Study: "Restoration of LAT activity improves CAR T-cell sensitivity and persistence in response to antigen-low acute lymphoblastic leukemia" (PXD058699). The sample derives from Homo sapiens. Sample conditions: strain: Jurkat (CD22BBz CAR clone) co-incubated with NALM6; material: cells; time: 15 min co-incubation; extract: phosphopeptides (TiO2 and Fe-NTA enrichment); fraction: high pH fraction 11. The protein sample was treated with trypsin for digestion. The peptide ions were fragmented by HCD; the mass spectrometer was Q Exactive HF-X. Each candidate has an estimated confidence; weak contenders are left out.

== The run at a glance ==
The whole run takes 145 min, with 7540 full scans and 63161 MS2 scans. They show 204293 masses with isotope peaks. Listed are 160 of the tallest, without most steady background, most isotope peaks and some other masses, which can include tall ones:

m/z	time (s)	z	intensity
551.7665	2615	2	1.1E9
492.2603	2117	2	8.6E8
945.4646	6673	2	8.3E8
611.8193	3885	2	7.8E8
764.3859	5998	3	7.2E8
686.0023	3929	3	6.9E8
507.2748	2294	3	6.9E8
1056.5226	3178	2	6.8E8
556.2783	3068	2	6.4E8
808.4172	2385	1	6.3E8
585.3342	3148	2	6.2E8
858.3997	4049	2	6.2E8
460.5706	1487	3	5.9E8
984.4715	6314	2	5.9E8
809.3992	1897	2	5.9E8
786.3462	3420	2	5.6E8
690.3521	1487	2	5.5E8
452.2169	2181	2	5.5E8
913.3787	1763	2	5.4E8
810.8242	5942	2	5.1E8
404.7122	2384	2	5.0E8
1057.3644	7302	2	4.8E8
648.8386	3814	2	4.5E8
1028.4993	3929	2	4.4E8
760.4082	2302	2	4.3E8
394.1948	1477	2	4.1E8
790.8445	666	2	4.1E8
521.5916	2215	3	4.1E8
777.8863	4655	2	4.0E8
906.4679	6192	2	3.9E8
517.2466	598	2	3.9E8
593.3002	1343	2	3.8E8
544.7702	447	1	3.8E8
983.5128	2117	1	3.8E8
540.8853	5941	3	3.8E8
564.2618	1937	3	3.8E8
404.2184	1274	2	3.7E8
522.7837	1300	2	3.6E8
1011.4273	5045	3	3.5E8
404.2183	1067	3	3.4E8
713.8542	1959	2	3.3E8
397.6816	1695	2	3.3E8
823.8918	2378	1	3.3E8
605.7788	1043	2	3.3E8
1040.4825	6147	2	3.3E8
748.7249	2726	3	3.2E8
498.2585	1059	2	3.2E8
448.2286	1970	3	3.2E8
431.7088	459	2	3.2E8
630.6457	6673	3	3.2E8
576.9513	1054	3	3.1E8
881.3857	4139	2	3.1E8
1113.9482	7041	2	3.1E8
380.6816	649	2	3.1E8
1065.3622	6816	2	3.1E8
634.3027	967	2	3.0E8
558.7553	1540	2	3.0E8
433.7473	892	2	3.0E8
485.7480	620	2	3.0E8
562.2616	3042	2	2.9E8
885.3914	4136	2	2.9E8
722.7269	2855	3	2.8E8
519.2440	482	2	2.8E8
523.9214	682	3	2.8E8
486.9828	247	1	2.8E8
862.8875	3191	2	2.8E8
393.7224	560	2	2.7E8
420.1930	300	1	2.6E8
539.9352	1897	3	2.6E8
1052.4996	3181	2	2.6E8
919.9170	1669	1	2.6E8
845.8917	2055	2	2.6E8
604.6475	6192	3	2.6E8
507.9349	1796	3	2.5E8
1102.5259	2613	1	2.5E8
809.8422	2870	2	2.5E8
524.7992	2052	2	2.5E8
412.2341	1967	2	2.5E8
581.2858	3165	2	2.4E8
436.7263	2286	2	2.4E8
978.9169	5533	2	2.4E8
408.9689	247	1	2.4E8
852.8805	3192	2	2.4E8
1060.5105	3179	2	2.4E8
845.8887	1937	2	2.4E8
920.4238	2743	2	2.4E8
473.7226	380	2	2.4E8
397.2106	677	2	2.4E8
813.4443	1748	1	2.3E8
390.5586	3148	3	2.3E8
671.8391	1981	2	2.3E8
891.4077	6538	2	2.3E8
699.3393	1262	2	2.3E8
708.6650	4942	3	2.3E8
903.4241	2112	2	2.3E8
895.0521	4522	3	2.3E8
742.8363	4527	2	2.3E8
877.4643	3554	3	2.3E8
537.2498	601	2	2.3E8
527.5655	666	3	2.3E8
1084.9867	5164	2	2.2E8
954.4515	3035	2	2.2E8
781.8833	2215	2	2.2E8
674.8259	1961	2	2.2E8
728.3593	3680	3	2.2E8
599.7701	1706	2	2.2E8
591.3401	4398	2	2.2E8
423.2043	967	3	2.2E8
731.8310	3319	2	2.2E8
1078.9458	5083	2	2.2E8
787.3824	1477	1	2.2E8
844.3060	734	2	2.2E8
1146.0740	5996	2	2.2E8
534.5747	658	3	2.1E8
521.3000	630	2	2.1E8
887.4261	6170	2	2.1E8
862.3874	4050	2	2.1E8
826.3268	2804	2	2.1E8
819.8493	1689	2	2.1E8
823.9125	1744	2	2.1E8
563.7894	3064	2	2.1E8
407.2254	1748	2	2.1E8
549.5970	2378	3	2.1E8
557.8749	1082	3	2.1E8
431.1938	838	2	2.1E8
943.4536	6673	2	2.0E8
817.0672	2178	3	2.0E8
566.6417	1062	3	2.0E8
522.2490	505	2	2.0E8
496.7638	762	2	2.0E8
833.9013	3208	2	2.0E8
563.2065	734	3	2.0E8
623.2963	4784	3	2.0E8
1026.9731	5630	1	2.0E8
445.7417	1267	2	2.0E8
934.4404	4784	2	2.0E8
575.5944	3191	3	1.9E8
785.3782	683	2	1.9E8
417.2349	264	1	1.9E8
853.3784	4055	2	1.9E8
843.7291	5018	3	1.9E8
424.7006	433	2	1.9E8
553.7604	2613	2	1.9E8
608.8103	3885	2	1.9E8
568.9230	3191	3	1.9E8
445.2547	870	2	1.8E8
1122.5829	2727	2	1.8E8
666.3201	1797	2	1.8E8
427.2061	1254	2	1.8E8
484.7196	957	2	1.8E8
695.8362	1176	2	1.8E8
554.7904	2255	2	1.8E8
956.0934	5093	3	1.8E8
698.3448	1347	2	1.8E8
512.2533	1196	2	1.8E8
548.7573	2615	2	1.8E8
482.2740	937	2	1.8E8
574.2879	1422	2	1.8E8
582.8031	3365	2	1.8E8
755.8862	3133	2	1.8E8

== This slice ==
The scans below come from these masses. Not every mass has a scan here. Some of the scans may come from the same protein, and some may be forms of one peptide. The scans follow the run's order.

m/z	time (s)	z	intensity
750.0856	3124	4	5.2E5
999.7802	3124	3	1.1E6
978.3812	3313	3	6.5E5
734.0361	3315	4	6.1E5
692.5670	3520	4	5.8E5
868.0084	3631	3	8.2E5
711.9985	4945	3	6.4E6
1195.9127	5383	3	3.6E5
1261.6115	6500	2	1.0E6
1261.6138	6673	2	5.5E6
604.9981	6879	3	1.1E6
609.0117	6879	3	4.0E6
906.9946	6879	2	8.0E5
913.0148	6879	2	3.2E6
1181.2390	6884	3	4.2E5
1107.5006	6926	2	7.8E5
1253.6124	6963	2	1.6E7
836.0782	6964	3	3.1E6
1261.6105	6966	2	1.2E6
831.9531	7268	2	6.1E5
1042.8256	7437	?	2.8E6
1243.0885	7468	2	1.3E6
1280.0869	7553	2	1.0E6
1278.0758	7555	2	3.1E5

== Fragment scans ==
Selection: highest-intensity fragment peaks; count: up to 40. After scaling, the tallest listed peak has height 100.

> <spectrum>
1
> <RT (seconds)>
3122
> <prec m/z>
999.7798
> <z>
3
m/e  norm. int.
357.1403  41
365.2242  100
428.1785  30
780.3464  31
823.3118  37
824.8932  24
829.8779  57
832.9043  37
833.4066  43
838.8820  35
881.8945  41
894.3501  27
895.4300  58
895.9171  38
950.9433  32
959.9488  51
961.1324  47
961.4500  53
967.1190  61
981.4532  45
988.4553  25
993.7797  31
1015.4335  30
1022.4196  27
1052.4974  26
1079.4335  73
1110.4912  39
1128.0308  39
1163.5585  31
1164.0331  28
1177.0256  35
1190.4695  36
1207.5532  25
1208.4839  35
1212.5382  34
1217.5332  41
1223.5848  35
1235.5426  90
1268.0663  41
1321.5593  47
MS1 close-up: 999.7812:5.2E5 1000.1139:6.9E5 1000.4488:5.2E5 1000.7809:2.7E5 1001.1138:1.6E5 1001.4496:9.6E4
Fragment annotation: b4-H2O at 357.1403; y3 at 365.2242; b5-H2O at 428.1785; b17-H2O^2 at 780.3464; y7 at 823.3118; b18-H2O^2 at 829.8779; y18-H3PO4^2 at 832.9043; y18-H3PO4^2+i at 833.4066; b18^2 at 838.8820; y18^2 at 881.8945; y8 at 894.3501; b19^2 at 895.4300; b20-H2O^2 at 950.9433; b20^2 at 959.9488; p-H3PO4^3 at 967.1190; y11-H3PO4 at 981.4532; b21^2 at 988.4553; p-H2O^3 at 993.7797; y11-CH4SO at 1015.4335; y10 at 1022.4196; b23^2 at 1052.4974; y11 at 1079.4335; y12-H3PO4 at 1110.4912; y24-H3PO4^2 at 1128.0308; y25-H3PO4^2 at 1163.5585; y24^2 at 1177.0256; y12-H2O at 1190.4695; a13 at 1207.5532; y12 at 1208.4839; y25^2 at 1212.5382; b13-H2O at 1217.5332; y13-H3PO4 at 1223.5848; b13 at 1235.5426; b28-H3PO4^2 at 1268.0663; y13 at 1321.5593
Candidates, best first:
1. ESSAAQAGSHATHPGTSVLEGGAAGSM[Oxidation]S[Phospho]PSR[Label:13C(6)] (0.75)
2. ESSAAQAGSHATHPGTSVLEGGAAGS[Phospho]M[Oxidation]SPSR[Label:13C(6)] (0.10)

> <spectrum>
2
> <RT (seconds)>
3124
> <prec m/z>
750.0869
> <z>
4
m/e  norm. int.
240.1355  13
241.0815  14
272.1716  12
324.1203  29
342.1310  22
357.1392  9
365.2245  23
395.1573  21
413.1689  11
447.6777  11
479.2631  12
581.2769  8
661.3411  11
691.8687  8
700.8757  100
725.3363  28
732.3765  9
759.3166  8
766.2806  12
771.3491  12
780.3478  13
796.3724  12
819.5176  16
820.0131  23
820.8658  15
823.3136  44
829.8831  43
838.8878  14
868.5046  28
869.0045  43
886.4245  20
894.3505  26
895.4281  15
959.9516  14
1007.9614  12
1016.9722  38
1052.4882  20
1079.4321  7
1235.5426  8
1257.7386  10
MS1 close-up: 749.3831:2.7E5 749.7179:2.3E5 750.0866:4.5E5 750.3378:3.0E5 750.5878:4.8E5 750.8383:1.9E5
Fragment annotation: b4-H2O at 357.1392; y3 at 365.2245; y8^2 at 447.6777; y5-H3PO4 at 581.2769; y7-H3PO4 at 725.3363; y7-CH4SO at 759.3166; b17-H2O^2 at 780.3478; y8-H3PO4 at 796.3724; y7 at 823.3136; b18-H2O^2 at 829.8831; b18^2 at 838.8878; b19-H2O^2 at 886.4245; y8 at 894.3505; b19^2 at 895.4281; b20^2 at 959.9516; b22-H2O^2 at 1007.9614; b22^2 at 1016.9722; b23^2 at 1052.4882; y11 at 1079.4321; b13 at 1235.5426
Candidates, best first:
1. ESSAAQAGSHATHPGTSVLEGGAAGSM[Oxidation]S[Phospho]PSR[Label:13C(6)] (0.85)

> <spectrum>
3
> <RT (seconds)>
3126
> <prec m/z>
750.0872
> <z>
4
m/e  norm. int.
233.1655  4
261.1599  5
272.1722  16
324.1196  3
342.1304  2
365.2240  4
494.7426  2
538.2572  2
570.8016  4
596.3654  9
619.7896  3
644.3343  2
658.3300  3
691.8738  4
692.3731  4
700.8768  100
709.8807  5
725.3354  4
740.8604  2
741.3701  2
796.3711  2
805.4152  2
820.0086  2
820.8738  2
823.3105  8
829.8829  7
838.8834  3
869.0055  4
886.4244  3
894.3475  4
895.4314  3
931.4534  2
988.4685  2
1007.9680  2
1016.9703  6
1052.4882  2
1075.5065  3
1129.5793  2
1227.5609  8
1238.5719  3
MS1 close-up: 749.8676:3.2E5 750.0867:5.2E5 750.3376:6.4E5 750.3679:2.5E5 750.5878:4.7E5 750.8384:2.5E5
Same precursor as scan 2 and at about the same time. Recurring here: that scan's b18^2, b19^2, b22^2, b23^2, y3, y7 and y8.
Fragment annotation: y3 at 365.2240; y7-H3PO4 at 725.3354; y8-H3PO4 at 796.3711; y7 at 823.3105; b18-H2O^2 at 829.8829; b18^2 at 838.8834; b19-H2O^2 at 886.4244; y8 at 894.3475; b19^2 at 895.4314; b22-H2O^2 at 1007.9680; b22^2 at 1016.9703; b23^2 at 1052.4882
Candidates, best first:
1. ESSAAQAGSHATHPGTSVLEGGAAGSM[Oxidation]S[Phospho]PSR[Label:13C(6)] (0.70)
2. ESSAAQAGSHATHPGTSVLEGGAAGS[Phospho]M[Oxidation]SPSR[Label:13C(6)] (0.15)

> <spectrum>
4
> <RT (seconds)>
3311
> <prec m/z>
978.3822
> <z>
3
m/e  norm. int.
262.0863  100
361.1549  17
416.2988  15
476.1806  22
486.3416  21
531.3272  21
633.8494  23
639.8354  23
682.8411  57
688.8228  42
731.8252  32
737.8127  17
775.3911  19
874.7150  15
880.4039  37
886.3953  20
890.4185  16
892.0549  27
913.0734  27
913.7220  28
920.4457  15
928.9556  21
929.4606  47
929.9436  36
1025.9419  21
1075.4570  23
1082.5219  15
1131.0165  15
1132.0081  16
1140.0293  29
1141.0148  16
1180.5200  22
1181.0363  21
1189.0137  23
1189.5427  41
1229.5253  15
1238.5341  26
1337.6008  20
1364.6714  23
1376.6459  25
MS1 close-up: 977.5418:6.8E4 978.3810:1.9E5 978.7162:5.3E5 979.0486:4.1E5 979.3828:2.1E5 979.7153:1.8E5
Fragment annotation: b2 at 262.0863; b3 at 361.1549; y3 at 416.2988; b4 at 476.1806; y4 at 531.3272; y6 at 775.3911; b8-NH3 at 886.3953; y7 at 890.4185
Candidates, best first:
1. NM[Oxidation]VDLVNTHHLHS[Phospho]S[Phospho]S[Phospho]DDEDDRLK (0.40)
2. NM[Oxidation]VDLVNT[Phospho]HHLHS[Phospho]S[Phospho]SDDEDDRLK (0.15)
3. NM[Oxidation]VDLVNT[Phospho]HHLHS[Phospho]SS[Phospho]DDEDDRLK (0.15)
4. NM[Oxidation]VDLVNT[Phospho]HHLHSS[Phospho]S[Phospho]DDEDDRLK (0.10)

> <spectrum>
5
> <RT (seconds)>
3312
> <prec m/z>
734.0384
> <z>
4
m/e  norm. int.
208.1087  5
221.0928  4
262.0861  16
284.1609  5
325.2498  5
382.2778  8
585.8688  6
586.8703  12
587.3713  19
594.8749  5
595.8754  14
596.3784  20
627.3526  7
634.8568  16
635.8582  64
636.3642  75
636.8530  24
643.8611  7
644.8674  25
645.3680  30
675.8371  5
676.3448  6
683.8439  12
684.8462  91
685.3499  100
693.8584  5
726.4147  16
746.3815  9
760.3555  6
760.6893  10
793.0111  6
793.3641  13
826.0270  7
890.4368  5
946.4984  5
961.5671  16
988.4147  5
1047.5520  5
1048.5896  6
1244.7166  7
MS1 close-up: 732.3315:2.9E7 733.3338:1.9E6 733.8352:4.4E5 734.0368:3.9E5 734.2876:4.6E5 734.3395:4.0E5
Fragment annotation: no assignments
Candidates, best first: not identified

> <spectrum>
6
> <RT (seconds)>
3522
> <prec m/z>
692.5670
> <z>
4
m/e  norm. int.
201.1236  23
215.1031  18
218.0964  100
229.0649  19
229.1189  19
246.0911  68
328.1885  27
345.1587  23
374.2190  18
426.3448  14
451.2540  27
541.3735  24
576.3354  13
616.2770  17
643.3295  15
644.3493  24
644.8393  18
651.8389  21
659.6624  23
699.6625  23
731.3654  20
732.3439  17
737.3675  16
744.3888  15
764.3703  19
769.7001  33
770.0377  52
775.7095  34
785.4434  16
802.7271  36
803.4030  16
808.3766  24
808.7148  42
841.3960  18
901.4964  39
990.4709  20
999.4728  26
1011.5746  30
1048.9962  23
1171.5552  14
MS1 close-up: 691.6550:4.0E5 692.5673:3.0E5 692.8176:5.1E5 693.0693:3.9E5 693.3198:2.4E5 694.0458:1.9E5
Fragment annotation: int DL-CO at 201.1236; int VD at 215.1031; a2 at 218.0964; b2-NH3 at 229.0649; int DL at 229.1189; b2 at 246.0911; int VDL at 328.1885; b3 at 345.1587; y3 at 426.3448; y4 at 541.3735; y18^3 at 732.3439; y19^3 at 770.0377; y6 at 785.4434; y20^3 at 808.3766; y20^3+i at 808.7148; y21^3 at 841.3960; y17-H3PO4^2 at 999.4728; y18-H3PO4^2 at 1048.9962; y10-H3PO4 at 1171.5552
Candidates, best first:
1. NMVDLVNTHHLHSSS[Phospho]DDEDDR[Label:13C(6)]LK[Label:2H(4)] (0.30)
2. NMVDLVNTHHLHS[Phospho]SSDDEDDR[Label:13C(6)]LK[Label:2H(4)] (0.25)
3. NMVDLVNTHHLHSS[Phospho]SDDEDDR[Label:13C(6)]LK[Label:2H(4)] (0.20)
4. NMVDLVNT[Phospho]HHLHSSSDDEDDR[Label:13C(6)]LK[Label:2H(4)] (0.10)

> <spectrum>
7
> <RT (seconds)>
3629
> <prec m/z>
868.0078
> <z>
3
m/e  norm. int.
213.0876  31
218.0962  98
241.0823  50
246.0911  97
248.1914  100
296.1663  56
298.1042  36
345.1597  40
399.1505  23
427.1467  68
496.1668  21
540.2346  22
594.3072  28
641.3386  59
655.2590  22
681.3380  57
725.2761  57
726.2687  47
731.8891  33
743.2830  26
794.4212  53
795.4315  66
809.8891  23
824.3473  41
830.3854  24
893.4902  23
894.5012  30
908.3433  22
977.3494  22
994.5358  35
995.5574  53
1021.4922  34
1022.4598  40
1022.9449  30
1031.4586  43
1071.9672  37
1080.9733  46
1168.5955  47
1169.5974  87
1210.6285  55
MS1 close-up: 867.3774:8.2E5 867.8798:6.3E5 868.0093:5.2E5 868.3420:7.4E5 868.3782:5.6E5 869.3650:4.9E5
Fragment annotation: a2 at 218.0962; b2 at 246.0911; y2 at 296.1663; b3 at 345.1597; y4 at 540.2346; y5 at 655.2590; b15-NH3^2 at 908.3433
Candidates, best first:
1. NMVDLVNTHHLHS[Phospho]S[Phospho]SDDEDDR[Label:13C(6)] (0.35)
2. NMVDLVNTHHLHS[Phospho]SS[Phospho]DDEDDR[Label:13C(6)] (0.30)
3. NMVDLVNTHHLHSS[Phospho]S[Phospho]DDEDDR[Label:13C(6)] (0.15)
4. NMVDLVNT[Phospho]HHLHS[Phospho]SSDDEDDR[Label:13C(6)] (0.05)

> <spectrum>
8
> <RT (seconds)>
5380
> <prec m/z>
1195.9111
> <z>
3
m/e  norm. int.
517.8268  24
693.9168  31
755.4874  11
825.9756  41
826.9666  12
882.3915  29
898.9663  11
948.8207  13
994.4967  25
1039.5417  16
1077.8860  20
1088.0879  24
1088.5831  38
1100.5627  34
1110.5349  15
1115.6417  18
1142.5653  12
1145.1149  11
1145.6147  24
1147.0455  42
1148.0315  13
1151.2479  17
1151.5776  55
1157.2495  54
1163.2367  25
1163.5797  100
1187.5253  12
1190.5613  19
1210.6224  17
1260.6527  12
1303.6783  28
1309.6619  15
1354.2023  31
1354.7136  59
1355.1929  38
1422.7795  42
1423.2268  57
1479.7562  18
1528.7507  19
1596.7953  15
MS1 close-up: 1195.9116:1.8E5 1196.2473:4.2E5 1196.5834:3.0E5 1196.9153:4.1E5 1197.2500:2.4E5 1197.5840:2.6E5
Fragment annotation: y9^2 at 517.8268; y13^2 at 693.9168; y15^2 at 825.9756; b9-H3PO4 at 882.3915; y20^2 at 1088.0879; y20^2+i at 1088.5831; y21^2 at 1145.1149; y21^2+i at 1145.6147; p-H3PO4^3 at 1163.2367; p-H3PO4^3+i at 1163.5797; y22^2 at 1210.6224; y24^2 at 1303.6783; y25^2 at 1354.2023; y25^2+i at 1354.7136
Candidates, best first:
1. TSSDS[Phospho]ALHTSVMNPSPQDTYPGPTPPSILPSR[Label:13C(6)]R[Label:13C(6)] (0.25)
2. TSS[Phospho]DSALHTSVMNPSPQDTYPGPTPPSILPSR[Label:13C(6)]R[Label:13C(6)] (0.25)
3. TS[Phospho]SDSALHTSVMNPSPQDTYPGPTPPSILPSR[Label:13C(6)]R[Label:13C(6)] (0.20)
4. T[Phospho]SSDSALHTSVMNPSPQDTYPGPTPPSILPSR[Label:13C(6)]R[Label:13C(6)] (0.15)

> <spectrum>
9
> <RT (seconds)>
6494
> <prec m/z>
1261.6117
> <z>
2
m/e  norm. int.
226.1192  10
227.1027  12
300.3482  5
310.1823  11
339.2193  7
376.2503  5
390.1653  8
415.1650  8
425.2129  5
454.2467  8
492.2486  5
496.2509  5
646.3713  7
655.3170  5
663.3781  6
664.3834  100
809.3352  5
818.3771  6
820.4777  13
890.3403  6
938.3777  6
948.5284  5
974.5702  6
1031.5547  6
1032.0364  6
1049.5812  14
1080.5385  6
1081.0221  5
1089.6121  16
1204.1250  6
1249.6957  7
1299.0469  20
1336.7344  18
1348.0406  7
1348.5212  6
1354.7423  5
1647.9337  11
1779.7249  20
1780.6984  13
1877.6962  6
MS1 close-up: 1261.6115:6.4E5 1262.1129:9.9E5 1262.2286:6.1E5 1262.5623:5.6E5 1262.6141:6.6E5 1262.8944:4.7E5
Fragment annotation: y3 at 339.2193; y4 at 454.2467; y6-H2O at 646.3713; y6 at 664.3834; y8 at 820.4777; y9 at 948.5284; y10 at 1049.5812; y20^2 at 1080.5385; y12 at 1249.6957; y13 at 1336.7344; y16 at 1647.9337
Candidates, best first:
1. QFSPTM[Oxidation]S[Phospho]PTLSSITQGVPLDTSK[Label:2H(4)] (0.70)
2. QFSPT[Phospho]M[Oxidation]SPTLSSITQGVPLDTSK[Label:2H(4)] (0.10)
3. QFS[Phospho]PTM[Oxidation]SPTLSSITQGVPLDTSK[Label:2H(4)] (0.10)

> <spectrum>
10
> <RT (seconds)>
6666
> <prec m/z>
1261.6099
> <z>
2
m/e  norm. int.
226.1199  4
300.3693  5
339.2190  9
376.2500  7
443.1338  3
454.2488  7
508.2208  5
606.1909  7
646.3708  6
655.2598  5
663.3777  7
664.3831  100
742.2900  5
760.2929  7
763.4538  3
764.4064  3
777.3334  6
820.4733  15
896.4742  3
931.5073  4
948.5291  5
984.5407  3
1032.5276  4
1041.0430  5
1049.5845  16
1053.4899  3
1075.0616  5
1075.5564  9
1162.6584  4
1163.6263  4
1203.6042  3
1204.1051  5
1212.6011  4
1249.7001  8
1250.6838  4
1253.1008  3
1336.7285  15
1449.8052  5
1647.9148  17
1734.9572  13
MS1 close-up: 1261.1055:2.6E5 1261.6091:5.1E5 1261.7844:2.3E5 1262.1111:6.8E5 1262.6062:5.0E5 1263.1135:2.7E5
Fragment annotation: y3 at 339.2190; b3 at 443.1338; y4 at 454.2488; y6-H2O at 646.3708; y6 at 664.3831; y7 at 763.4538; b7-H3PO4 at 777.3334; y8 at 820.4733; y9-NH3 at 931.5073; y9 at 948.5291; y10 at 1049.5845; y21-H3PO4^2 at 1075.0616; y21-H3PO4^2+i at 1075.5564; y11 at 1162.6584; p-H3PO4^2 at 1212.6011; y12 at 1249.7001; p-NH3^2 at 1253.1008; y13 at 1336.7285; y14 at 1449.8052; y16 at 1647.9148; y17 at 1734.9572
Candidates, best first:
1. QFS[Phospho]PTM[Oxidation]SPTLSSITQGVPLDTSK[Label:2H(4)] (0.98)

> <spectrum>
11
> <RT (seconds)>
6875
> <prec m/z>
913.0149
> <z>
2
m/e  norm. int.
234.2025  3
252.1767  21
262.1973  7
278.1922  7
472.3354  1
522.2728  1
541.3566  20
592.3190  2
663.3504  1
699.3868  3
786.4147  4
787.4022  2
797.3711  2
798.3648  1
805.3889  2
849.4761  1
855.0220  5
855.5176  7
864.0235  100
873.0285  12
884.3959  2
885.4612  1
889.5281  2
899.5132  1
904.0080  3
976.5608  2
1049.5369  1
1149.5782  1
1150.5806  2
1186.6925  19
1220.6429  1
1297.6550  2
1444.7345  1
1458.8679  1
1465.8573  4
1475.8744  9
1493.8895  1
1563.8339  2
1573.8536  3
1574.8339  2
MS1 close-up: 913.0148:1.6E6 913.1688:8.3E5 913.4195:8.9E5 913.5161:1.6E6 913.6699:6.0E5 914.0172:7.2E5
Fragment annotation: a2 at 234.2025; y2 at 252.1767; b2 at 262.1973; b4 at 472.3354; b5-H3PO4 at 541.3566; y6 at 592.3190; y7 at 663.3504; b7 at 849.4761; p-H3PO4^2 at 864.0235; y9 at 889.5281; p-H2O^2 at 904.0080; y10 at 976.5608; y12 at 1186.6925; y15-H3PO4 at 1465.8573; b15-H3PO4 at 1475.8744; y15 at 1563.8339; b15 at 1573.8536
Candidates, best first:
1. R[Label:13C(6)]VPLS[Phospho]PLSLLAGPADAR[Label:13C(6)] (0.99)

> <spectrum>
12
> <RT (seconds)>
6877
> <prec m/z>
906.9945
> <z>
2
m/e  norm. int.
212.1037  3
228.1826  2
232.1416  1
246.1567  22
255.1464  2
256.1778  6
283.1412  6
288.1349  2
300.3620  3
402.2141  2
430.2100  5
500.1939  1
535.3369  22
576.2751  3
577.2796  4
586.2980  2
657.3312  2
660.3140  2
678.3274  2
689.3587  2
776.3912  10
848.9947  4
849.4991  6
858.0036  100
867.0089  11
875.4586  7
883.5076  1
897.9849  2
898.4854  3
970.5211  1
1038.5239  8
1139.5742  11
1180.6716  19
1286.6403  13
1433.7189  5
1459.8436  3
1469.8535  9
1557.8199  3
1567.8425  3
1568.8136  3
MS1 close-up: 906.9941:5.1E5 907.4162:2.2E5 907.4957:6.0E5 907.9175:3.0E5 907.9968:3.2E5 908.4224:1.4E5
Fragment annotation: a2 at 228.1826; y2 at 246.1567; b2 at 256.1778; b5-H3PO4 at 535.3369; y6 at 586.2980; y7 at 657.3312; p-H3PO4^2 at 858.0036; y9 at 883.5076; p-H2O^2 at 897.9849; p-NH3^2 at 898.4854; y10 at 970.5211; y12 at 1180.6716; y15-H3PO4 at 1459.8436; b15-H3PO4 at 1469.8535; y15 at 1557.8199; b15 at 1567.8425
Candidates, best first:
1. RVPLS[Phospho]PLSLLAGPADAR (0.90)

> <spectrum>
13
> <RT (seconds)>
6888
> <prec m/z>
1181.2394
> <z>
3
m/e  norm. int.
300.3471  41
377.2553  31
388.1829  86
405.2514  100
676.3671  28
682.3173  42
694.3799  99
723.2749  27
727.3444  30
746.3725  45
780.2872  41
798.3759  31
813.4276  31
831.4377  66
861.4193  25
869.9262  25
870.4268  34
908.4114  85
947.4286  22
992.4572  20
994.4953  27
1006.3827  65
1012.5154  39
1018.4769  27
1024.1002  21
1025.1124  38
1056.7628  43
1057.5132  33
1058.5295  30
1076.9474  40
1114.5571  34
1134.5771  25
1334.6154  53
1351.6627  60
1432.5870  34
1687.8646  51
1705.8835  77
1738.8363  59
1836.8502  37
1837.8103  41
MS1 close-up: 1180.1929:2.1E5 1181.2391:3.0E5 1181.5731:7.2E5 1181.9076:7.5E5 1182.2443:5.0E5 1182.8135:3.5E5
Fragment annotation: y4 at 388.1829; int PPPI at 405.2514; b7-H2O at 676.3671; y8-H3PO4 at 682.3173; b7 at 694.3799; y7 at 723.2749; y8 at 780.2872; y10-H3PO4 at 908.4114; y10 at 1006.3827; b11 at 1134.5771; y15-H3PO4 at 1334.6154; y15 at 1432.5870; b17-H2O at 1687.8646; b17 at 1705.8835; y19-H3PO4 at 1738.8363; y19 at 1836.8502
Candidates, best first:
1. SPEPLGLPQSQSAQALTPPPIPNGSAPEGPAS[Phospho]PGSQ (0.60)

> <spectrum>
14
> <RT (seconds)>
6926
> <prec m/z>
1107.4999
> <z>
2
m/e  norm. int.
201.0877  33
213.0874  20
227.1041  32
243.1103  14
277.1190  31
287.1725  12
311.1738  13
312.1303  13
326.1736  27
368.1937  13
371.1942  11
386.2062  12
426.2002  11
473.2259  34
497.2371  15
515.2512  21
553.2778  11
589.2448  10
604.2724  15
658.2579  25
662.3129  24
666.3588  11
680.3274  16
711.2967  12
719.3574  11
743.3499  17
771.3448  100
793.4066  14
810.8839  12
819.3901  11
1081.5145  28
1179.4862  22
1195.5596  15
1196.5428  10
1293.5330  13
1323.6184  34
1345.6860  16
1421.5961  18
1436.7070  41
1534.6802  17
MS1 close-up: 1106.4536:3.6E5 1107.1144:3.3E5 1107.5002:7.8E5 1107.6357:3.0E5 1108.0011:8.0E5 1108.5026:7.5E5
Fragment annotation: int AE at 201.0877; int NQ at 243.1103; y2-H2O at 277.1190; int PNV at 311.1738; b3 at 312.1303; int GLAE at 371.1942; int QIGS at 386.2062; int PNVNQ at 553.2778; b6 at 589.2448; b7-H3PO4 at 658.2579; y7-H2O at 662.3129; int PNVNQI at 666.3588; y7 at 680.3274; b13^2 at 711.2967; b8-H3PO4 at 771.3448; y8 at 793.4066; b17-H3PO4^2 at 819.3901; b11-H3PO4 at 1081.5145; b11 at 1179.4862; b12-H3PO4 at 1195.5596; b12 at 1293.5330; b13-H3PO4 at 1323.6184; y13 at 1345.6860; b13 at 1421.5961; b14-H3PO4 at 1436.7070; b14 at 1534.6802
Candidates, best first:
1. SSHYGGS[Phospho]LPNVNQIGSGLAEF (0.90)

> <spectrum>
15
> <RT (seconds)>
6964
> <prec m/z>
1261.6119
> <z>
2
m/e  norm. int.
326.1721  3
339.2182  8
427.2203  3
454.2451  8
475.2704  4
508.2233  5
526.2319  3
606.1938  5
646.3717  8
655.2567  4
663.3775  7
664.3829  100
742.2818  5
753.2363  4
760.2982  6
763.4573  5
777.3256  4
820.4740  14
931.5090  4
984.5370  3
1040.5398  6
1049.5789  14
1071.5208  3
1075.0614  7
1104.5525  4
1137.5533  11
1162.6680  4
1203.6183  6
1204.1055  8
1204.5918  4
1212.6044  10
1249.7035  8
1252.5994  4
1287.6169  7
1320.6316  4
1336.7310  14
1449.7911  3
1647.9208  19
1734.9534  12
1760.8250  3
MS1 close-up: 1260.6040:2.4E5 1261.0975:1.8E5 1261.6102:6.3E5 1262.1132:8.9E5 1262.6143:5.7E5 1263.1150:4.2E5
The same precursor as scan 10, but 5 min later. The peaks in common include scan 10's y7, y8, y10, y11, y12, y13, y16 and y17.
Fragment annotation: int PLD at 326.1721; y3 at 339.2182; int PLDT at 427.2203; y4 at 454.2451; y6-H2O at 646.3717; y6 at 664.3829; y7 at 763.4573; b7-H3PO4 at 777.3256; y8 at 820.4740; y9-NH3 at 931.5090; y20^2 at 1040.5398; y10 at 1049.5789; y21-H3PO4^2 at 1075.0614; y11 at 1162.6680; p-H3PO4^2 at 1212.6044; y12 at 1249.7035; p-H2O^2 at 1252.5994; y13 at 1336.7310; y16 at 1647.9208; y17 at 1734.9534
Candidates, best first:
1. QFS[Phospho]PTM[Oxidation]SPTLSSITQGVPLDTSK[Label:2H(4)] (0.95)

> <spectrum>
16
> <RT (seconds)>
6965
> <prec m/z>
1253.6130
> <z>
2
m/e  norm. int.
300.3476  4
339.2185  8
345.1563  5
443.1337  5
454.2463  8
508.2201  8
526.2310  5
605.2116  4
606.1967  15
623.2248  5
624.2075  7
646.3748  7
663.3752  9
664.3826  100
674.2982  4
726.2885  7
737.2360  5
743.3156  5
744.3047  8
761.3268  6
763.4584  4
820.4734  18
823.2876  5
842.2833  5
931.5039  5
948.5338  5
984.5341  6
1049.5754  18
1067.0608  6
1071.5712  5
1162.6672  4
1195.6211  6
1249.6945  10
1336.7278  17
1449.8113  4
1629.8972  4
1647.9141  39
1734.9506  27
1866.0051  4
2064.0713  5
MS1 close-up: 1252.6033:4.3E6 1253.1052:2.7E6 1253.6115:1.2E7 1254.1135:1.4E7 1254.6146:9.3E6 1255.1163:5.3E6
Against scan 10, the neutral mass is about 15.99 Da lighter. The peaks in common include scan 10's y9, y10, y11, y12, y13, y14, y16 and y17.
Fragment annotation: y3 at 339.2185; b3-H3PO4 at 345.1563; b3 at 443.1337; y4 at 454.2463; b5-H2O at 623.2248; b5-NH3 at 624.2075; y6-H2O at 646.3748; y6 at 664.3826; b6-H3PO4 at 674.2982; b7-H3PO4 at 761.3268; y7 at 763.4584; y8 at 820.4734; b7-NH3 at 842.2833; y9-NH3 at 931.5039; y9 at 948.5338; y10 at 1049.5754; y21-H3PO4^2 at 1067.0608; y11 at 1162.6672; y12 at 1249.6945; y13 at 1336.7278; y14 at 1449.8113; y16-H2O at 1629.8972; y16 at 1647.9141; y17 at 1734.9506; y18 at 1866.0051; y20 at 2064.0713
Candidates, best first:
1. QFS[Phospho]PTMSPTLSSITQGVPLDTSK[Label:2H(4)] (0.99)

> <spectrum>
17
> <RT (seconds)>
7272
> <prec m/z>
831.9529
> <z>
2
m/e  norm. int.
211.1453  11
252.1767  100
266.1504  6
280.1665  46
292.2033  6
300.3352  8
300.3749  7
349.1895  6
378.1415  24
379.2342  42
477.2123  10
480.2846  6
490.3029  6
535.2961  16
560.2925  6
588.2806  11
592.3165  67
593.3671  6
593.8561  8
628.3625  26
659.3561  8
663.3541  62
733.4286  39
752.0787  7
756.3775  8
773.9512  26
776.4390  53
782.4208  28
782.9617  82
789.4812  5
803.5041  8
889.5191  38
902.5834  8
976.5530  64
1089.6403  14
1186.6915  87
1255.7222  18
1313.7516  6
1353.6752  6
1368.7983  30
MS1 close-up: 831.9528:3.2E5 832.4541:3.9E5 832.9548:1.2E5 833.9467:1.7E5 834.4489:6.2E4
Relative to scan 11, the neutral mass is about 162.12 Da lighter. Recurring here: scan 11's y2, y6, y7, y9, y10 and y12.
Fragment annotation: int PL at 211.1453; y2 at 252.1767; b3-H2O at 292.2033; y3-H2O at 349.1895; int PLS[Phospho] at 378.1415; b4-H3PO4 at 379.2342; b4 at 477.2123; y5 at 535.2961; int PLS[Phospho]PL at 588.2806; y6 at 592.3165; y12^2 at 593.8561; y13-H3PO4^2 at 628.3625; y7 at 663.3541; y15-H3PO4^2 at 733.4286; b7-H2O at 756.3775; y8 at 776.4390; y15^2 at 782.4208; p-H3PO4^2 at 782.9617; y9 at 889.5191; y10 at 976.5530; y11 at 1089.6403; y12 at 1186.6915; y13-H3PO4 at 1255.7222; b14-H3PO4 at 1313.7516; y14-H3PO4 at 1368.7983
Candidates, best first:
1. VPLS[Phospho]PLSLLAGPADAR[Label:13C(6)] (0.99)

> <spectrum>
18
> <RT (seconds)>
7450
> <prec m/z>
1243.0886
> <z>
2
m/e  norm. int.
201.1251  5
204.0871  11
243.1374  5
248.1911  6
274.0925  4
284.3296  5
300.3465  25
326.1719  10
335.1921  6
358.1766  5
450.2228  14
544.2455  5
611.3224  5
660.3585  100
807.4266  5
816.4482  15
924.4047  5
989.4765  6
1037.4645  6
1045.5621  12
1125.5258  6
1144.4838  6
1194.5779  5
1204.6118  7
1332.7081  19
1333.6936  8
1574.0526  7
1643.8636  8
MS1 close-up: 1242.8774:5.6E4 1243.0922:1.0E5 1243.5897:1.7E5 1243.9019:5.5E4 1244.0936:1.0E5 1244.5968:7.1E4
Fragment annotation: int LS at 201.1251; int PLD at 326.1719; y3 at 335.1921; y4 at 450.2228; b5 at 544.2455; y6 at 660.3585; y8 at 816.4482; y10 at 1045.5621; y13 at 1332.7081; y16 at 1643.8636
Candidates, best first:
1. [Gln->pyro-Glu]-QFSPTMS[Phospho]PTLSSITQGVPLDTSK (0.75)
2. [Gln->pyro-Glu]-QFS[Phospho]PTMSPTLSSITQGVPLDTSK (0.10)

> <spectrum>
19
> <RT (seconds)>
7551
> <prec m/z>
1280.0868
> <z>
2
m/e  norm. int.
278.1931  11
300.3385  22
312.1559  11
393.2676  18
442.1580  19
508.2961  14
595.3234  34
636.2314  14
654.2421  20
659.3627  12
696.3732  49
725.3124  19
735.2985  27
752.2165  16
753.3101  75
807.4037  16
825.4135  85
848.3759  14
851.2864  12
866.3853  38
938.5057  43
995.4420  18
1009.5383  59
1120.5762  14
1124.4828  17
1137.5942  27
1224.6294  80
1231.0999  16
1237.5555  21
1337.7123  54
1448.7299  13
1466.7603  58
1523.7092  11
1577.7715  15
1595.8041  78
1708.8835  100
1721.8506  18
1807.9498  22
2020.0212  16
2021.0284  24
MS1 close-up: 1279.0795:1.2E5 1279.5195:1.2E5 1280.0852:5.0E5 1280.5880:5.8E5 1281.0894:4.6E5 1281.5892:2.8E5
Fragment annotation: int PDV at 312.1559; y3 at 393.2676; b5-H3PO4 at 442.1580; y4 at 508.2961; y5 at 595.3234; b7-H3PO4 at 654.2421; y6 at 696.3732; b7 at 752.2165; b8-H3PO4 at 753.3101; y7-H2O at 807.4037; y7 at 825.4135; b8 at 851.2864; b9-H3PO4 at 866.3853; y8 at 938.5057; b10-H3PO4 at 995.4420; y9 at 1009.5383; y10-NH3 at 1120.5762; b11-H3PO4 at 1124.4828; y10 at 1137.5942; y11 at 1224.6294; p-H3PO4^2 at 1231.0999; b12-H3PO4 at 1237.5555; y12 at 1337.7123; y13-H2O at 1448.7299; y13 at 1466.7603; b15-H3PO4 at 1523.7092; y14-H2O at 1577.7715; y14 at 1595.8041; y15 at 1708.8835; y16 at 1807.9498; y18 at 2020.0212; y18+i at 2021.0284
Candidates, best first:
1. AGDES[Phospho]PDVLEELSQAIETSDLEK[Label:2H(4)] (0.99)

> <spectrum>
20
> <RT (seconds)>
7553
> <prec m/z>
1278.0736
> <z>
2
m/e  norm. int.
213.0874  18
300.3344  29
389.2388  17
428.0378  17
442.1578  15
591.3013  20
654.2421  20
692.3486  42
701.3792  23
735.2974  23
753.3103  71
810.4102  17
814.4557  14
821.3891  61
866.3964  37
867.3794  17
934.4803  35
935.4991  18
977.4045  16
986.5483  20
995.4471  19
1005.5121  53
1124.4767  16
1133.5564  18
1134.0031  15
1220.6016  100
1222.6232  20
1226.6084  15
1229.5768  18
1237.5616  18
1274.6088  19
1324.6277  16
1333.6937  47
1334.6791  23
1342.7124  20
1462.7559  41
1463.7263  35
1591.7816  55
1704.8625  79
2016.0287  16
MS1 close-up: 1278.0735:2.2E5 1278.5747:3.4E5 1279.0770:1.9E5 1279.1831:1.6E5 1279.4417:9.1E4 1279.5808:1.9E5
Against scan 19, this peptide measures about 4.03 Da lighter. Shifted by that mass: that scan's y3 to 389.2388, y5 to 591.3013, y6 to 692.3486, y7 to 821.3891, y8 to 934.4803.
Fragment annotation: int PD at 213.0874; y3 at 389.2388; b5-H3PO4 at 442.1578; y5 at 591.3013; b7-H3PO4 at 654.2421; y6 at 692.3486; b8-H3PO4 at 753.3103; y7 at 821.3891; b9-H3PO4 at 866.3964; y8 at 934.4803; b10-H3PO4 at 995.4471; y9 at 1005.5121; b11-H3PO4 at 1124.4767; y10 at 1133.5564; y11 at 1220.6016; b12-H3PO4 at 1237.5616; y12 at 1333.6937; y13 at 1462.7559; y14 at 1591.7816; y15 at 1704.8625; y18 at 2016.0287
Candidates, best first:
1. AGDES[Phospho]PDVLEELSQAIETSDLEK (0.99)

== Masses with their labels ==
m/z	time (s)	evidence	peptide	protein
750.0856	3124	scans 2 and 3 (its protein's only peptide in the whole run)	ESSAAQAGSHATHPGTSVLEGGAAGSM[Oxidation]S[Phospho]PSR[Label:13C(6)]	NHSL1 (rests on one peptide)
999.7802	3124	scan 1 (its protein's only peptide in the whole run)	ESSAAQAGSHATHPGTSVLEGGAAGSM[Oxidation]S[Phospho]PSR[Label:13C(6)] (site uncertain)	NHSL1 (rests on one peptide)
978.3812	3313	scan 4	NM[Oxidation]VDLVNTHHLHS[Phospho]S[Phospho]S[Phospho]DDEDDRLK (site uncertain)	PPP6R1
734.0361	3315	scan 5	unlabelled	-
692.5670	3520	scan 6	NMVDLVNTHHLHSSS[Phospho]DDEDDR[Label:13C(6)]LK[Label:2H(4)] (site uncertain)	PPP6R1
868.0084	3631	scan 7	NMVDLVNTHHLHS[Phospho]S[Phospho]SDDEDDR[Label:13C(6)] (site uncertain)	PPP6R1
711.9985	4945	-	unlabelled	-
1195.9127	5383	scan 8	TSSDS[Phospho]ALHTSVMNPSPQDTYPGPTPPSILPSR[Label:13C(6)]R[Label:13C(6)] (site uncertain)	CRTC2
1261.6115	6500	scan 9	QFSPTM[Oxidation]S[Phospho]PTLSSITQGVPLDTSK[Label:2H(4)] (site uncertain)	CRTC2
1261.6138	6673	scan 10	QFS[Phospho]PTM[Oxidation]SPTLSSITQGVPLDTSK[Label:2H(4)]	CRTC2
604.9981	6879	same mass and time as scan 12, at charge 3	RVPLS[Phospho]PLSLLAGPADAR	CRTC2
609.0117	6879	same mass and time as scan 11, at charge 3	R[Label:13C(6)]VPLS[Phospho]PLSLLAGPADAR[Label:13C(6)]	CRTC2
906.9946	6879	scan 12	RVPLS[Phospho]PLSLLAGPADAR	CRTC2
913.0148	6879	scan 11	R[Label:13C(6)]VPLS[Phospho]PLSLLAGPADAR[Label:13C(6)]	CRTC2
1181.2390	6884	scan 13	SPEPLGLPQSQSAQALTPPPIPNGSAPEGPAS[Phospho]PGSQ (uncertain)	PPP6R1, if the peptide is right
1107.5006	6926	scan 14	SSHYGGS[Phospho]LPNVNQIGSGLAEF	CRTC2
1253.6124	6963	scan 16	QFS[Phospho]PTMSPTLSSITQGVPLDTSK[Label:2H(4)]	CRTC2
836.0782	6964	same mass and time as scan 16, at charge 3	QFS[Phospho]PTMSPTLSSITQGVPLDTSK[Label:2H(4)]	CRTC2
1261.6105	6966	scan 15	QFS[Phospho]PTM[Oxidation]SPTLSSITQGVPLDTSK[Label:2H(4)]	CRTC2
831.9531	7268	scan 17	VPLS[Phospho]PLSLLAGPADAR[Label:13C(6)]	CRTC2
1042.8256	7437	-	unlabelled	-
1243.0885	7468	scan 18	[Gln->pyro-Glu]-QFSPTMS[Phospho]PTLSSITQGVPLDTSK (uncertain)	CRTC2, if the peptide is right
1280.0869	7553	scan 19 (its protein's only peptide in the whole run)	AGDES[Phospho]PDVLEELSQAIETSDLEK[Label:2H(4)]	ZBTB49 (rests on one peptide)
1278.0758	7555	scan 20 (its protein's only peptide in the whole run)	AGDES[Phospho]PDVLEELSQAIETSDLEK	ZBTB49 (rests on one peptide)

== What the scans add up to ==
- Scans 4, 6 and 7: 2 peptides of Serine/threonine-protein phosphatase 6 regulatory subunit 1 (PPP6R1, Q9UPN7). These scans cover residues 517-539 of its 881 residues. Scan 13 may belong here too.
- Scans 8, 9, 10, 11, 12, 14, 15, 16 and 17: 5 peptides of CREB-regulated transcription coactivator 2 (CRTC2, Q53ET0). These scans cover residues 64-84, 169-201, 429-445 and 454-476 of its 693 residues. Scan 18 may belong here too.